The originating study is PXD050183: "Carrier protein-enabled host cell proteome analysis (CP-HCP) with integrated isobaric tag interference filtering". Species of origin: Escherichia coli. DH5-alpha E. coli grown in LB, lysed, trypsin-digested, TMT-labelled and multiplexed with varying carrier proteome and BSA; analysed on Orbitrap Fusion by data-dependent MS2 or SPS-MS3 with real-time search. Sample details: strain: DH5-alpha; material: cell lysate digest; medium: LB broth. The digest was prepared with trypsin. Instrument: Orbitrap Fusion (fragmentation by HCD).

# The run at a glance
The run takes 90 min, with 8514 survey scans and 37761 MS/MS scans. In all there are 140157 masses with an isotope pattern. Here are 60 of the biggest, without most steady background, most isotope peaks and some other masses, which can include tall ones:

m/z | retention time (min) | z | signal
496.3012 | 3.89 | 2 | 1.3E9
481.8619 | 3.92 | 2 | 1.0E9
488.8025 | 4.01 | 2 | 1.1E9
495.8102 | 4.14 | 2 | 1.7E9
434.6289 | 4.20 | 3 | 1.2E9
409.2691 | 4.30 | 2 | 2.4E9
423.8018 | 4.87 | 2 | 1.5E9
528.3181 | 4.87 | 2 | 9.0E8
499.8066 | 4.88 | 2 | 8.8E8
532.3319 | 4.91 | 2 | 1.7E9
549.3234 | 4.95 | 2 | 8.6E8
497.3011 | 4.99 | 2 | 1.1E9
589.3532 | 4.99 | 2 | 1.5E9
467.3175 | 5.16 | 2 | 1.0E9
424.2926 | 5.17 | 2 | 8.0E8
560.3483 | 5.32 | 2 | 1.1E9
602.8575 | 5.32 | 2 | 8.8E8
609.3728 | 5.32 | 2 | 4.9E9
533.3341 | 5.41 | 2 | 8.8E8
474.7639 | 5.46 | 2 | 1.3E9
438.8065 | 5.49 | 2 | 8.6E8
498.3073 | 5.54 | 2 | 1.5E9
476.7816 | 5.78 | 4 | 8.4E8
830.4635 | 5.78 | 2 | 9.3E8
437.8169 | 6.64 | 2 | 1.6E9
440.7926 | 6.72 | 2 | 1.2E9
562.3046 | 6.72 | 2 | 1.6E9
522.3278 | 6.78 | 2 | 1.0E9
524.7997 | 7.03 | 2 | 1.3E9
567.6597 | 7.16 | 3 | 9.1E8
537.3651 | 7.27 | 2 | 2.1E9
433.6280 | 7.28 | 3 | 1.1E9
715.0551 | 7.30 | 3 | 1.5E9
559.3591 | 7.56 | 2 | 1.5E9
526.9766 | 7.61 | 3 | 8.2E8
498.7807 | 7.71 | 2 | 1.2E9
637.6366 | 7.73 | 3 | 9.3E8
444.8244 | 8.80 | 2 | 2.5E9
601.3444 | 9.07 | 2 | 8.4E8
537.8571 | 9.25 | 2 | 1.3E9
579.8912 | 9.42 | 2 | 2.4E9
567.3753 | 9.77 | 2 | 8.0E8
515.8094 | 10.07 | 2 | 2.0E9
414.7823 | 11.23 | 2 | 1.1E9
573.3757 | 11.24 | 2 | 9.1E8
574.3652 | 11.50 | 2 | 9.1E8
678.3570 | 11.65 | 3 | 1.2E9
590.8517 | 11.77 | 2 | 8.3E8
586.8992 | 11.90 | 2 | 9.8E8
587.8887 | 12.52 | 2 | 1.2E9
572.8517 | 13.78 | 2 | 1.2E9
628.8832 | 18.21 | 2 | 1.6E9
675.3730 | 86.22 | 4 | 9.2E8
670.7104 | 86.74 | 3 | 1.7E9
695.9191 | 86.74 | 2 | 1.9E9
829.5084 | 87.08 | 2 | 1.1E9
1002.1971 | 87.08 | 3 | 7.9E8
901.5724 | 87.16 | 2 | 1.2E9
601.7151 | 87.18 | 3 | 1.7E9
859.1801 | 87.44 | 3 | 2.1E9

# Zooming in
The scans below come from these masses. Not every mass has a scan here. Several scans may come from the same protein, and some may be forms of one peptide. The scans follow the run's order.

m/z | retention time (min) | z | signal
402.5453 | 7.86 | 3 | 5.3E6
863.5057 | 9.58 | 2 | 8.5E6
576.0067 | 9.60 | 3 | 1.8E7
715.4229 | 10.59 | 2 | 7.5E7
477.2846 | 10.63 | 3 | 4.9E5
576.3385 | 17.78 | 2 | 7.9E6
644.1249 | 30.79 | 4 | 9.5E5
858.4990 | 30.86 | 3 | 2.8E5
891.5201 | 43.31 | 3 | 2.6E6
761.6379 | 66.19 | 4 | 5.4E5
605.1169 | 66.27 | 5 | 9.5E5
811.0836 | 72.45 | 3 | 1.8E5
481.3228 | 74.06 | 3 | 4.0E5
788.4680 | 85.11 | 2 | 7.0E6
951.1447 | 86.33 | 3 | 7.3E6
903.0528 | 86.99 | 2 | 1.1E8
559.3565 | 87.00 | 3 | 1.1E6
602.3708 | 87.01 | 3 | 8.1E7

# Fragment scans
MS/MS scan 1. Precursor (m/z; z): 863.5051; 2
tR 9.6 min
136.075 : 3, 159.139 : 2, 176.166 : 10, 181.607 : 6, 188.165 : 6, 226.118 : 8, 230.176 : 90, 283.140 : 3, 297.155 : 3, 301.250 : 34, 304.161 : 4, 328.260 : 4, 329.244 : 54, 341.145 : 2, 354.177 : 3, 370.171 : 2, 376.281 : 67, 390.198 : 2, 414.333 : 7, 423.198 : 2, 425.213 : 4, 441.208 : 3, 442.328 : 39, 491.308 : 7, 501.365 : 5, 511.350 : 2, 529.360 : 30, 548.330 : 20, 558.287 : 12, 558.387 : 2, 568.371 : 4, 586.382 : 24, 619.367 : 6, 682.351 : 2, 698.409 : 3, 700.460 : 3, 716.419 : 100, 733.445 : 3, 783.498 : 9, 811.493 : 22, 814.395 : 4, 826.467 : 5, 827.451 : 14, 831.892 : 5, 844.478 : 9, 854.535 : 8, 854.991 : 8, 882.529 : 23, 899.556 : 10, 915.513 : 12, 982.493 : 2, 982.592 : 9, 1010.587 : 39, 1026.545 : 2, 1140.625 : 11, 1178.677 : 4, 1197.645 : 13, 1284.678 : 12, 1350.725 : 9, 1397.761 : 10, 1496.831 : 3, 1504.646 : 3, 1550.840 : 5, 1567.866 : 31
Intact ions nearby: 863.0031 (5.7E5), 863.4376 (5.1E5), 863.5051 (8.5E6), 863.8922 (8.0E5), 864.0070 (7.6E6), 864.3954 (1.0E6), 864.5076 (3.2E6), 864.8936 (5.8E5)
Putative peptide: (+229.16)-VLSGPQAQPAGDK(+229.16)
Confidence in the match: 99%
Source protein: 6-phosphogluconate dehydrogenase, decarboxylating (gnd, P00350)
Assignments:
376.281	y1
491.308	y2
548.330	y3
619.367	y4
716.419	y5
844.478	y6
915.513	y7
1140.625	y9
1197.645	y10
1284.678	y11
1397.761	y12
329.244	b1
442.328	b2
529.360	b3
586.382	b4
811.493	b6
882.529	b7
1010.587	b8
1178.677	b10
1350.725	b12
698.409	y5-H2O
826.467	y6-H2O
827.451	y6-NH3
1026.545	y8-NH3
511.350	b3-H2O
568.371	b4-H2O
301.250	a1
414.333	a2
501.365	a3
558.387	a4
783.498	a6
854.535	a7
982.592	a8
854.991	precursor-NH3++
226.118	PQ internal
283.140	GPQ internal
297.155	PQA internal
341.145	PAGD internal
354.177	GPQA internal
370.171	SGPQ internal
425.213	PQAQ internal

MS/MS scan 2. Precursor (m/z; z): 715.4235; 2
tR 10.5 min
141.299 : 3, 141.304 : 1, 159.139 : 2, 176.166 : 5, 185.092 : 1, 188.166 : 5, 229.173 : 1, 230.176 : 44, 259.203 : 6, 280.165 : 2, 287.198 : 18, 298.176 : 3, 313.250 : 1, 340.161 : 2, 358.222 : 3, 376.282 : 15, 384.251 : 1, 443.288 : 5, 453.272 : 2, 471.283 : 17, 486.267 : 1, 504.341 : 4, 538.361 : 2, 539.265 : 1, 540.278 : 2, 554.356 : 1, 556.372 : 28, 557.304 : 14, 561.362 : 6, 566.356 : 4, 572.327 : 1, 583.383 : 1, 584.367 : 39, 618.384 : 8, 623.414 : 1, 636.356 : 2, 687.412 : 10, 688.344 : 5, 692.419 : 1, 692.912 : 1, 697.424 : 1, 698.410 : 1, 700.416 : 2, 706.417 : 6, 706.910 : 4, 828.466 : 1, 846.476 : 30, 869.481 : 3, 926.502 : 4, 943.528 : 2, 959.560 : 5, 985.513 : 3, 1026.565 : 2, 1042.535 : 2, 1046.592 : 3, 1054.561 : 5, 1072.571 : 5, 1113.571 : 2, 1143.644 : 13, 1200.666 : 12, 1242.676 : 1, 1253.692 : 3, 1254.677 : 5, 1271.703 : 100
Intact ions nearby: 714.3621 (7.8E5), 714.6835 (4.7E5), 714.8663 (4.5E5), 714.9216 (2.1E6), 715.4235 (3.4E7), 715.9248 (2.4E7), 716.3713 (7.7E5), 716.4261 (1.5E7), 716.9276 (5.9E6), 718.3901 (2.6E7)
Putative peptide: (+229.16)-GPSIMPGGQK(+229.16)
Confidence in the match: 99%
Source protein: 6-phosphogluconate dehydrogenase, decarboxylating (gnd, P00350)
Assignments:
376.282	y1
504.341	y2
561.362	y3
618.384	y4
358.222	y5++
846.476	y6
959.560	y7
1046.592	y8
1143.644	y9
572.327	y9++
287.198	b1
384.251	b2
471.283	b3
584.367	b4
869.481	b7
926.502	b8
1054.561	b9
698.410	y5-NH3
453.272	b3-H2O
566.356	b4-H2O
259.203	a1
443.288	a3
556.372	a4
1026.565	a9
706.417	precursor-H2O++
706.910	precursor-NH3++
280.165	PSI-H2O internal
298.176	PSI internal
340.161	PGGQ internal

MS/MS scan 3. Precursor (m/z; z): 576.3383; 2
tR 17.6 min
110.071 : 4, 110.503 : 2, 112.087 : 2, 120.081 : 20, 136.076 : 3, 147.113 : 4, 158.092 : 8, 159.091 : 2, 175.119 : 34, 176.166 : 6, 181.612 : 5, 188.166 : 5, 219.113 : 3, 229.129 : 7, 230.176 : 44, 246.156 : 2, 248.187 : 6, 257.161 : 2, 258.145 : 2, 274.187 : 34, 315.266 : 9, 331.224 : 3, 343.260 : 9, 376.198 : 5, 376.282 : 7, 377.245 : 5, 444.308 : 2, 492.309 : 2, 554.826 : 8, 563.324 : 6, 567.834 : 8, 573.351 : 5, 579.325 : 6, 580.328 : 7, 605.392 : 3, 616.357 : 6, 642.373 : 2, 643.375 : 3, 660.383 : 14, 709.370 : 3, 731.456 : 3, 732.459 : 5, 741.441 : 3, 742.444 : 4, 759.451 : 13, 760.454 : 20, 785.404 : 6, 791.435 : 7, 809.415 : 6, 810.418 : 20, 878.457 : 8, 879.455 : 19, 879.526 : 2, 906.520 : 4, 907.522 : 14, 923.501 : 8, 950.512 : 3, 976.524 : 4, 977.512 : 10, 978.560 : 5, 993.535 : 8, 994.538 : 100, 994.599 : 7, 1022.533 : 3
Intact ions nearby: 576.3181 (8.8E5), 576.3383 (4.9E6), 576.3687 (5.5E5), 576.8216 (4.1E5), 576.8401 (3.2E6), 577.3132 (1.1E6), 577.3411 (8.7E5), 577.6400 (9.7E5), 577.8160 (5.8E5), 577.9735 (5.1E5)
Putative peptide: (+229.16)-ITESVFAR
Confidence in the match: 99%
Source protein: 6-phosphogluconate dehydrogenase, decarboxylating (gnd, P00350)
Assignments:
175.119	y1
246.156	y2
579.325	y5
809.415	y7
343.260	b1
444.308	b2
573.351	b3
660.383	b4
759.451	b5
906.520	b6
158.092	y1-NH3
229.129	y2-NH3
376.198	y3-NH3
642.373	b4-H2O
741.441	b5-H2O
315.266	a1
731.456	a5
567.834	precursor-NH3++
112.087	Imm-R-NH3
120.081	Imm-F

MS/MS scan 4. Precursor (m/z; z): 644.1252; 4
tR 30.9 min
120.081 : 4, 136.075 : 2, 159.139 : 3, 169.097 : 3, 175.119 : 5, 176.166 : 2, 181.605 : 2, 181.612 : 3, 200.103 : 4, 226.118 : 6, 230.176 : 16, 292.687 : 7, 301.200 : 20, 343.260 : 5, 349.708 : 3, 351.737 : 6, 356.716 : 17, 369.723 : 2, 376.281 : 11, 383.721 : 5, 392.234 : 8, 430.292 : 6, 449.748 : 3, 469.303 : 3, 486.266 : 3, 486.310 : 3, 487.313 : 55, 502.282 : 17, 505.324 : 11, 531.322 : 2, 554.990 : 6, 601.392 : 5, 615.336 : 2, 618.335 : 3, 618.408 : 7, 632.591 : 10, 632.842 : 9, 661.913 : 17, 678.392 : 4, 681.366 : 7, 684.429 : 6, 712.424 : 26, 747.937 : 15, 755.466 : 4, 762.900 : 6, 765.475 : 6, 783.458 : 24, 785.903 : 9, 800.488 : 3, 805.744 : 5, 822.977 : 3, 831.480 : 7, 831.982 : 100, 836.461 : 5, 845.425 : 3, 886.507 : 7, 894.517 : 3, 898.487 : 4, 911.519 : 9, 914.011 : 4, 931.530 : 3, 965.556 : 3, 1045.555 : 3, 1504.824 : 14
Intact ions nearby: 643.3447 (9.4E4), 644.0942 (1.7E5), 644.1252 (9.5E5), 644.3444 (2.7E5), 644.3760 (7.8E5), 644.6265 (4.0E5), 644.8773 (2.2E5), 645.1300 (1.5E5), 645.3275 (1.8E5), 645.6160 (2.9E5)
Putative peptide: (+229.16)-LSGPQAQPAGDK(+229.16)AEFIEK(+229.16)
Confidence in the match: 99%
Source protein: 6-phosphogluconate dehydrogenase, decarboxylating (gnd, P00350)
Assignments:
376.281	y1
505.324	y2
618.408	y3
765.475	y4
894.517	y5
965.556	y6
661.913	y7++
747.937	y9++
831.982	y11++
554.990	y11+++
931.530	y13++
343.260	b1
430.292	b2
487.313	b3
712.424	b5
783.458	b6
911.519	b7
822.977	y11-H2O++
469.303	b3-H2O
831.480	b13-H2O++
684.429	a5
755.466	a6
169.097	PA internal
200.103	QA internal
226.118	PQ internal
120.081	Imm-F

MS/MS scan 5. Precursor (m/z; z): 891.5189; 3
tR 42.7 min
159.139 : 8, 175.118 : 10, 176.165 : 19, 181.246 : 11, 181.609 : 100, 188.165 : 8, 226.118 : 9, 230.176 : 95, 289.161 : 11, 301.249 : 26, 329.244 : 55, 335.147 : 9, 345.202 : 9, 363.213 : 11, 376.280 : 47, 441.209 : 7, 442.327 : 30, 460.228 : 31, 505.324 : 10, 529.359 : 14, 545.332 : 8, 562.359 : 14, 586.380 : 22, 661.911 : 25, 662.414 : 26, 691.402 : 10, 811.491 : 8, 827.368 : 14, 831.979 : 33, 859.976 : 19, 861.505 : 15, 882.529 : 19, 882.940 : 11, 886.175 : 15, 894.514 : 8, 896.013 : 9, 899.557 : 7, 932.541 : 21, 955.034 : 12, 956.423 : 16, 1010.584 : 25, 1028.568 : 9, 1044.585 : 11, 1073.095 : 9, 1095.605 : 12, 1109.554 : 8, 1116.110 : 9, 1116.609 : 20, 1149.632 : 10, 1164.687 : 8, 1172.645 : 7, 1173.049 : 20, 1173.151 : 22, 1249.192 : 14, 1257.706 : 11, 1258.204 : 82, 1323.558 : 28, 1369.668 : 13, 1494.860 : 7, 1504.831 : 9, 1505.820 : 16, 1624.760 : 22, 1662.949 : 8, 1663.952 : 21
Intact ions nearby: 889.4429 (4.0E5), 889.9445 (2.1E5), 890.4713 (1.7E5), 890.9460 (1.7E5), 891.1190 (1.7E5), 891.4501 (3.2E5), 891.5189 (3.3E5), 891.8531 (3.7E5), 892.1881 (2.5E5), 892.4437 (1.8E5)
Relative to scan 4, this peptide measures about 99.06 Da heavier. The peaks in common include scan 4's y1, y2, y5, y7++ and y11++. Shifted by that mass: that scan's b1 to 442.327 (b2 here), b2 to 529.359 (b3 here), b3 to 586.380 (b4 here), b5 to 811.491 (b6 here), b6 to 882.529 (b7 here).
Putative peptide: (+229.16)-VLSGPQAQPAGDK(+229.16)AEFIEK(+229.16)
Confidence in the match: 99%
Source protein: 6-phosphogluconate dehydrogenase, decarboxylating (gnd, P00350)
Assignments:
376.280	y1
505.324	y2
894.514	y5
661.911	y7++
1494.860	y9
1662.949	y11
831.979	y11++
896.013	y12++
1116.110	y17++
1172.645	y18++
329.244	b1
442.327	b2
529.359	b3
586.380	b4
811.491	b6
882.529	b7
1010.584	b8
301.249	a1
226.118	PAG internal
662.414	y7++ M+1
1116.609	y17++ M+1

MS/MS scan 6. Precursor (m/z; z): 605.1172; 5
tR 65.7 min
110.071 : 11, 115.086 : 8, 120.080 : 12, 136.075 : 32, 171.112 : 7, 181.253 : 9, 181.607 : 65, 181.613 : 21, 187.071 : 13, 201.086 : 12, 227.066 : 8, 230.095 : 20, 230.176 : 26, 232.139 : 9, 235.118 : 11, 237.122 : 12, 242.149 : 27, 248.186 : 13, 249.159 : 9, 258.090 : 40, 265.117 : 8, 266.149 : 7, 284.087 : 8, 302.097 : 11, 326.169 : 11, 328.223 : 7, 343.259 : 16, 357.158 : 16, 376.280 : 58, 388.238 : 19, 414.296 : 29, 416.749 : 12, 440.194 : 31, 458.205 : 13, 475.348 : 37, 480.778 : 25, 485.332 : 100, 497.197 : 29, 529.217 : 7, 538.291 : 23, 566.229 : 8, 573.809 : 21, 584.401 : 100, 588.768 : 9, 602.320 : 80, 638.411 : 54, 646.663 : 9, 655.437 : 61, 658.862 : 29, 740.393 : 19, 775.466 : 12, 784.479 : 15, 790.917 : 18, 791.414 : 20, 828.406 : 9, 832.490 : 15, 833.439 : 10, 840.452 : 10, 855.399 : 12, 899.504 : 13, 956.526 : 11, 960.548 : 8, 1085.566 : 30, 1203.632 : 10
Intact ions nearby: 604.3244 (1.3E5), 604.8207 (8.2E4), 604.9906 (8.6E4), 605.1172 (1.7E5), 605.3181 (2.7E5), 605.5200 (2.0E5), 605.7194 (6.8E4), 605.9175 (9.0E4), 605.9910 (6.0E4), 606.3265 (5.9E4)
Putative peptide: (+229.16)-IAAVAEDGEPC(+57.02)VTYIGADGAGHYVK(+229.16)
Confidence in the match: 99%
Source protein: 6-phosphogluconate dehydrogenase, decarboxylating (gnd, P00350)
Assignments:
376.280	y1
475.348	y2
638.411	y3
775.466	y4
388.238	y4++
832.490	y5
416.749	y5++
960.548	y7
480.778	y7++
538.291	y8++
573.809	y9++
1203.632	y10
602.320	y10++
658.862	y11++
740.393	y12++
790.917	y13++
840.452	y14++
343.259	b1
414.296	b2
485.332	b3
584.401	b4
655.437	b5
784.479	b6
899.504	b7
956.526	b8
1085.566	b9
171.112	AV internal
187.071	GE internal
201.086	AE internal
230.095	PC(+57.02)-CO internal
237.122	TY-CO internal
242.149	AAV internal
258.090	PC(+57.02) internal
265.117	TY internal
284.087	EDG-H2O internal
302.097	EDG internal
357.158	PC(+57.02)V internal
458.205	PC(+57.02)VT internal
110.071	Imm-H
136.075	Imm-Y
791.414	y13++ M+1

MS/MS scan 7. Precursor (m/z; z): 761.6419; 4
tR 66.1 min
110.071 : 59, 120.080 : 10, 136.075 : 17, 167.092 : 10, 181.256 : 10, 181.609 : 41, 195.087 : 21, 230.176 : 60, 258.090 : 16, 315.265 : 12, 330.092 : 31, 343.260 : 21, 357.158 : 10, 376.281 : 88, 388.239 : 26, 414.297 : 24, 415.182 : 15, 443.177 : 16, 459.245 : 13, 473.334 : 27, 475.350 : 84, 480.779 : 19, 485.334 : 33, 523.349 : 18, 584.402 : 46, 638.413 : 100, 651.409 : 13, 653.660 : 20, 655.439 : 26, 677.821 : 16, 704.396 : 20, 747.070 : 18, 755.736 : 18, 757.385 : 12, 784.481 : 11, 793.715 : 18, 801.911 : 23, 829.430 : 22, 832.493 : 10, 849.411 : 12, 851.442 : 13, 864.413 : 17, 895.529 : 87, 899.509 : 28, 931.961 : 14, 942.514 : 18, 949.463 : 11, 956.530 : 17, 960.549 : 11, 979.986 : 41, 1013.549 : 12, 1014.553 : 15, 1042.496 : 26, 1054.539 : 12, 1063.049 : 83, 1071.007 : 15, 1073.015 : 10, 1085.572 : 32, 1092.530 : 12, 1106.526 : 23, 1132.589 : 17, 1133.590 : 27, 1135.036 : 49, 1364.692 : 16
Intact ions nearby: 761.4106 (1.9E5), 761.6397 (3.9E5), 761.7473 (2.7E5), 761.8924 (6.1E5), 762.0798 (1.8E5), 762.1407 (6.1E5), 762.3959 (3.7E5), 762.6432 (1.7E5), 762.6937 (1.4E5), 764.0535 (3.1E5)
Relative to scan 6, this peptide measures about 21.99 Da heavier. Recurring here: that scan's b9, y1, y2, y3, y4++, y5, y7 and y7++. Moved by the same mass, divided by the ion's charge: scan 6's y13++ to 801.911, y14++ to 851.442.
Putative peptide: (+229.16)-IAAVAEDGEPC(+57.02)VTYIGADGAGHYVK(+229.16) plus a sodium ion in place of a proton (+21.982 Da), site not determined
Confidence in the match: 90%
Source protein: 6-phosphogluconate dehydrogenase, decarboxylating (gnd, P00350)
Assignments:
376.281	y1
475.350	y2
638.413	y3
388.239	y4++
832.493	y5
960.549	y7
480.779	y7++
801.911	y13++
851.442	y14++
979.986	y16++
653.660	y16+++
1073.015	y18++
343.260	b1
414.297	b2
485.334	b3
584.402	b4
655.439	b5
784.481	b6
899.509	b7
956.530	b8
1085.572	b9
315.265	a1
757.385	precursor-NH3++++
167.092	GH-CO internal
195.087	GH internal
258.090	PC(+57.02) internal
357.158	PC(+57.02)V internal
415.182	VAED internal
110.071	Imm-H
136.075	Imm-Y

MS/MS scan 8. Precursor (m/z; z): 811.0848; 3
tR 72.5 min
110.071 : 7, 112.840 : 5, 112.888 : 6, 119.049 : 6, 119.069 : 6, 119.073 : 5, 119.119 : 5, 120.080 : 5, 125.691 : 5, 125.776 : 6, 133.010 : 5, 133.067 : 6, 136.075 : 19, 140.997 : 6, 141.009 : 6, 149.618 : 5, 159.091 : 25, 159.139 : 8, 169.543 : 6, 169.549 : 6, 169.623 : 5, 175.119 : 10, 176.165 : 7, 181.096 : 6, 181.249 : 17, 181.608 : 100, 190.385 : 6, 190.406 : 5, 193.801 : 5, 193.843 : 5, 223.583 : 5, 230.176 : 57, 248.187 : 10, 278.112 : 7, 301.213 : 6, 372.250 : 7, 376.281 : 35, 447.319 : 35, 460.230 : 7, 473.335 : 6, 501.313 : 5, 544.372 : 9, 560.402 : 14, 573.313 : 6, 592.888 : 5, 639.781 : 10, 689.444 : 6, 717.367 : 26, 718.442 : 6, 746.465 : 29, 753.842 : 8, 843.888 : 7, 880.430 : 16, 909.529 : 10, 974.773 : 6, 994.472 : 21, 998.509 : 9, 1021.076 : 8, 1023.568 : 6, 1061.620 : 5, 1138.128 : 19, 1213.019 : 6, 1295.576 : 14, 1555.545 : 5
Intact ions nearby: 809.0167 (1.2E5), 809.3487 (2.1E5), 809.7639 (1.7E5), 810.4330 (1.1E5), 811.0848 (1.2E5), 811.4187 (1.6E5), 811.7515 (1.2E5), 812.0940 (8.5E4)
Putative peptide: (+229.16)-AASEEYNWDLNYGEIAK(+229.16)
Confidence in the match: 99%
Source protein: 6-phosphogluconate dehydrogenase, decarboxylating (gnd, P00350)
Assignments:
376.281	y1
447.319	y2
560.402	y3
689.444	y4
746.465	y5
909.529	y6
1023.568	y7
301.213	b1
372.250	b2
717.367	b5
880.430	b6
994.472	b7
1295.576	b9
136.075	Imm-Y
159.091	Imm-W

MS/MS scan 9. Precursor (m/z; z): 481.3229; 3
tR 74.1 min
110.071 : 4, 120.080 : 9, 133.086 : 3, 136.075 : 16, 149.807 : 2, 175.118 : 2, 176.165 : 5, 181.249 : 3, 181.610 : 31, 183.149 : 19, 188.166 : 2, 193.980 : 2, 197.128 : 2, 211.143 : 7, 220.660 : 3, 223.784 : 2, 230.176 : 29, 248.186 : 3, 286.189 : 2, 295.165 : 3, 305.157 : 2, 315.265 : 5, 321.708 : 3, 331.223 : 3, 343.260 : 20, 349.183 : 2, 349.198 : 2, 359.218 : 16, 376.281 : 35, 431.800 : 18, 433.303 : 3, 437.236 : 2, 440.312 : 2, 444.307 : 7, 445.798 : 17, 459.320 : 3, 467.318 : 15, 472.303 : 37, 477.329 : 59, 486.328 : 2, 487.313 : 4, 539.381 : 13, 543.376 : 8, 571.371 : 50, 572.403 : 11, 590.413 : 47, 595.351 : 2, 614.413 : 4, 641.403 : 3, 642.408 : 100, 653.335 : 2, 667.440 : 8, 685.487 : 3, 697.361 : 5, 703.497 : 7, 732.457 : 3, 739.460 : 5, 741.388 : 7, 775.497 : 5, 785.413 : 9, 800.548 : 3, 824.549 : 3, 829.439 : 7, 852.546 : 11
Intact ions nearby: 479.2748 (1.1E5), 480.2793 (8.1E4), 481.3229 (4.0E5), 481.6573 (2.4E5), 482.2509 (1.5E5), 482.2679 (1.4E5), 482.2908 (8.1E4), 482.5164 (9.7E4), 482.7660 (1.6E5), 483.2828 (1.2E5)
Putative peptide: (+229.16)-ELVAPILTK(+229.16)
Confidence in the match: 99%
Source protein: 6-phosphogluconate dehydrogenase, decarboxylating (gnd, P00350)
Assignments:
376.281	y1
477.329	y2
590.413	y3
703.497	y4
800.548	y5
359.218	b1
472.303	b2
571.371	b3
642.408	b4
739.460	b5
852.546	b6
459.320	y2-H2O
572.403	y3-H2O
685.487	y4-H2O
331.223	a1
444.307	a2
543.376	a3
614.413	a4
824.549	a6

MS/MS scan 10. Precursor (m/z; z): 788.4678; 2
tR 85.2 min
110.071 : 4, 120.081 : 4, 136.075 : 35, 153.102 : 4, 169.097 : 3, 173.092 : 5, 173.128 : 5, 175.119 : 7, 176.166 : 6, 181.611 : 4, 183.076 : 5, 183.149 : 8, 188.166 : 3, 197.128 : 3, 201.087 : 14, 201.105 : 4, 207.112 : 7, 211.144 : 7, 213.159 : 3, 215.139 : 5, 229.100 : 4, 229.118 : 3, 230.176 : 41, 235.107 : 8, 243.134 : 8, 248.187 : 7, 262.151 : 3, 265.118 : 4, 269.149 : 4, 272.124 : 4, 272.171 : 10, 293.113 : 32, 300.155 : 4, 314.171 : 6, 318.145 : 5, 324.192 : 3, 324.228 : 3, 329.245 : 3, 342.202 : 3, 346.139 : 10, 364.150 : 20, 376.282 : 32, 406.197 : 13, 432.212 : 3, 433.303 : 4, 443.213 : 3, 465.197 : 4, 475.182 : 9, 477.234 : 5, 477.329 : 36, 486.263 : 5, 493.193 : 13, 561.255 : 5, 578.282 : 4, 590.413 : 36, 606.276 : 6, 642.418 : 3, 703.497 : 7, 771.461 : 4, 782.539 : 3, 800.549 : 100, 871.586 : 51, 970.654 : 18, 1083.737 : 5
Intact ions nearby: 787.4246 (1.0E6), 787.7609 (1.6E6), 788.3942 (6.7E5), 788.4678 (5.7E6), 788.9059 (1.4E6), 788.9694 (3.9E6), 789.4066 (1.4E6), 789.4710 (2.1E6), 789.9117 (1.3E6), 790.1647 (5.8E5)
Compared with scan 9, the neutral mass is about 133.97 Da heavier. Shared peaks include that scan's y1, y2, y3, y4 and y5. Shifted by that mass: that scan's b1 to 493.193 (b4 here), b2 to 606.276 (b5 here).
Putative peptide: EAYELVAPILTK(+229.16)
Confidence in the match: 99%
Source protein: 6-phosphogluconate dehydrogenase, decarboxylating (gnd, P00350)
Assignments:
376.282	y1
477.329	y2
590.413	y3
703.497	y4
800.549	y5
871.586	y6
970.654	y7
1083.737	y8
201.087	b2
364.150	b3
493.193	b4
606.276	b5
782.539	y5-H2O
183.076	b2-H2O
346.139	b3-H2O
475.182	b4-H2O
173.092	a2
465.197	a4
578.282	a5
169.097	AP internal
183.149	PI-CO internal
197.128	LT-H2O internal
207.112	AY-CO internal
211.144	PI internal
213.159	LV internal
215.139	LT internal
235.107	AY internal
243.134	EL internal
265.118	YE-CO internal
293.113	YE internal
324.192	ELV-H2O internal
324.228	PIL internal
342.202	ELV internal
406.197	YEL internal
477.234	AYEL internal
136.075	Imm-Y

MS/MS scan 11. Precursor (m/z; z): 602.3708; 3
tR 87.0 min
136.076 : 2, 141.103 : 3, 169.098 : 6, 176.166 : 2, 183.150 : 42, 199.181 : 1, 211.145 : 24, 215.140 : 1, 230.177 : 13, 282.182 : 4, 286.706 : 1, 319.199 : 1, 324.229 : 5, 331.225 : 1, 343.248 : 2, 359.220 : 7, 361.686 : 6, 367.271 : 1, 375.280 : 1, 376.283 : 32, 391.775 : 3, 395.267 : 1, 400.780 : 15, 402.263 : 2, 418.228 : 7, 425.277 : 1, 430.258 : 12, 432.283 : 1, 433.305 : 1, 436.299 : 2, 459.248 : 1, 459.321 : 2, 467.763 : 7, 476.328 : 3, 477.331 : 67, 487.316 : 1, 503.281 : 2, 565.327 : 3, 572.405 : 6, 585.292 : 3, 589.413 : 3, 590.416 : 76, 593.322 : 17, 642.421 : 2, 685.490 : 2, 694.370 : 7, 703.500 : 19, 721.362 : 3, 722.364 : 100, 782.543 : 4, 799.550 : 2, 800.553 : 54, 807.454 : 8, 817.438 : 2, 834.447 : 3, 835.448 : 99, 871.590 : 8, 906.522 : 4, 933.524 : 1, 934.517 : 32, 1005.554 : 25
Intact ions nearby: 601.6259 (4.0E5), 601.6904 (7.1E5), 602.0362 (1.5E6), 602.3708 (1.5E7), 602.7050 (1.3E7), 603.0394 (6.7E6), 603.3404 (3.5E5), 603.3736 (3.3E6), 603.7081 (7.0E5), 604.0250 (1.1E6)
Relative to scan 10, this peptide measures about 229.17 Da heavier. Recurring here: scan 10's y1, y2, y3, y4, y5 and y6. Moved by the same mass: that scan's b2 to 430.258, b3 to 593.322, b4 to 722.364, b5 to 835.448.
Putative peptide: (+229.16)-EAYELVAPILTK(+229.16)
Confidence in the match: 99%
Source protein: 6-phosphogluconate dehydrogenase, decarboxylating (gnd, P00350)
Assignments:
376.283	y1
477.331	y2
590.416	y3
703.500	y4
800.553	y5
400.780	y5++
871.590	y6
436.299	y6++
359.220	b1
430.258	b2
593.322	b3
722.364	b4
835.448	b5
934.517	b6
1005.554	b7
459.321	y2-H2O
572.405	y3-H2O
286.706	y3-H2O++
685.490	y4-H2O
343.248	y4-H2O++
782.543	y5-H2O
391.775	y5-H2O++
817.438	b5-H2O
331.225	a1
402.263	a2
565.327	a3
694.370	a4
807.454	a5
906.522	a6
141.103	AP-CO internal
169.098	AP internal
183.150	PI-CO internal
211.145	PI internal
215.140	LT internal
282.182	API internal
324.229	PIL internal
395.267	APIL internal
425.277	PILT internal
136.076	Imm-Y

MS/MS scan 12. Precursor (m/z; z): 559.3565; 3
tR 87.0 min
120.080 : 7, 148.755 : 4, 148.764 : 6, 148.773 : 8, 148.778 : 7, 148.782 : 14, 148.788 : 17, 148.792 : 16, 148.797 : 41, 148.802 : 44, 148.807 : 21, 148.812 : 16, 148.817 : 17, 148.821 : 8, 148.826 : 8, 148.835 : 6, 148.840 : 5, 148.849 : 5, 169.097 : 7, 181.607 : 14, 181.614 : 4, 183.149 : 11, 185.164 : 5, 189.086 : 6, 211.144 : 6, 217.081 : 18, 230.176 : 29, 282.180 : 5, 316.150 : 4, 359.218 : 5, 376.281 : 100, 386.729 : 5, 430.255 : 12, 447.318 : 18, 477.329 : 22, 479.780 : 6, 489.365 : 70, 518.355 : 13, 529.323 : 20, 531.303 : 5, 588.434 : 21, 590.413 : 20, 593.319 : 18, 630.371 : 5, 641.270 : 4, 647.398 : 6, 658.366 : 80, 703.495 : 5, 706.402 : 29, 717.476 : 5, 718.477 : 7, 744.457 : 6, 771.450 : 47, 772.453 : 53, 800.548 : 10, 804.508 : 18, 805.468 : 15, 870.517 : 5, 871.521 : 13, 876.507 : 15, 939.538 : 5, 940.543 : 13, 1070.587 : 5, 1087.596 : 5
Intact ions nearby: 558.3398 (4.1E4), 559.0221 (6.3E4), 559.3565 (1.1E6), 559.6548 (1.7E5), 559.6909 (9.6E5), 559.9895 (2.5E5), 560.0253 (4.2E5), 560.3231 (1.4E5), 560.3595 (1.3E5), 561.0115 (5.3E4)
Against scan 10, the neutral mass is about 100.13 Da heavier. The peaks in common include that scan's y1, y2, y3, y4 and y5. Moved by the same mass: scan 10's b4 to 593.319 (b3 here), b5 to 706.402 (b4 here).
Putative peptide: (+229.16)-AYELVAPILTK(+229.16)
Confidence in the match: 99%
Source protein: 6-phosphogluconate dehydrogenase, decarboxylating (gnd, P00350)
Assignments:
376.281	y1
477.329	y2
590.413	y3
703.495	y4
800.548	y5
593.319	b3
706.402	b4
805.468	b5
876.507	b6

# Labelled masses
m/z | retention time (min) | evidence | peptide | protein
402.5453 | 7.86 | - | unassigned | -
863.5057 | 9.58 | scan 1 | (+229.16)-VLSGPQAQPAGDK(+229.16) | gnd
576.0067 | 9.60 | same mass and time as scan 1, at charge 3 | (+229.16)-VLSGPQAQPAGDK(+229.16) | gnd
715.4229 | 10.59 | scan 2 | (+229.16)-GPSIMPGGQK(+229.16) | gnd
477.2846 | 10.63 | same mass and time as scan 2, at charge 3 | (+229.16)-GPSIMPGGQK(+229.16) | gnd
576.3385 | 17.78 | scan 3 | (+229.16)-ITESVFAR | gnd
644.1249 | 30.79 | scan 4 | (+229.16)-LSGPQAQPAGDK(+229.16)AEFIEK(+229.16) | gnd
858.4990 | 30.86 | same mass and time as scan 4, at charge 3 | (+229.16)-LSGPQAQPAGDK(+229.16)AEFIEK(+229.16) | gnd
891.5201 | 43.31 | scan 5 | (+229.16)-VLSGPQAQPAGDK(+229.16)AEFIEK(+229.16) | gnd
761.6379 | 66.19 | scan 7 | (+229.16)-IAAVAEDGEPC(+57.02)VTYIGADGAGHYVK(+229.16) with a sodium ion in place of a proton (+21.982 Da); the site is not settled | gnd
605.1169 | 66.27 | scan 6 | (+229.16)-IAAVAEDGEPC(+57.02)VTYIGADGAGHYVK(+229.16) | gnd
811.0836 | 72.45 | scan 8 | (+229.16)-AASEEYNWDLNYGEIAK(+229.16) | gnd
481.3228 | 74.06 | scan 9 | (+229.16)-ELVAPILTK(+229.16) | gnd
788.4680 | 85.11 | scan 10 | EAYELVAPILTK(+229.16) | gnd
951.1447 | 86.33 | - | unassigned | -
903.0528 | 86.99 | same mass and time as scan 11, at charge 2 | (+229.16)-EAYELVAPILTK(+229.16) | gnd
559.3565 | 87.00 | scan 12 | (+229.16)-AYELVAPILTK(+229.16) | gnd
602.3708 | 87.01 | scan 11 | (+229.16)-EAYELVAPILTK(+229.16) | gnd

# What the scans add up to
- Scans 1, 2, 3, 4, 5, 6, 7, 8, 9, 10, 11 and 12: 10 peptides of 6-phosphogluconate dehydrogenase, decarboxylating (gnd, P00350). These scans cover residues 137-183, 280-287, 302-320 and 342-358 of its 468 residues.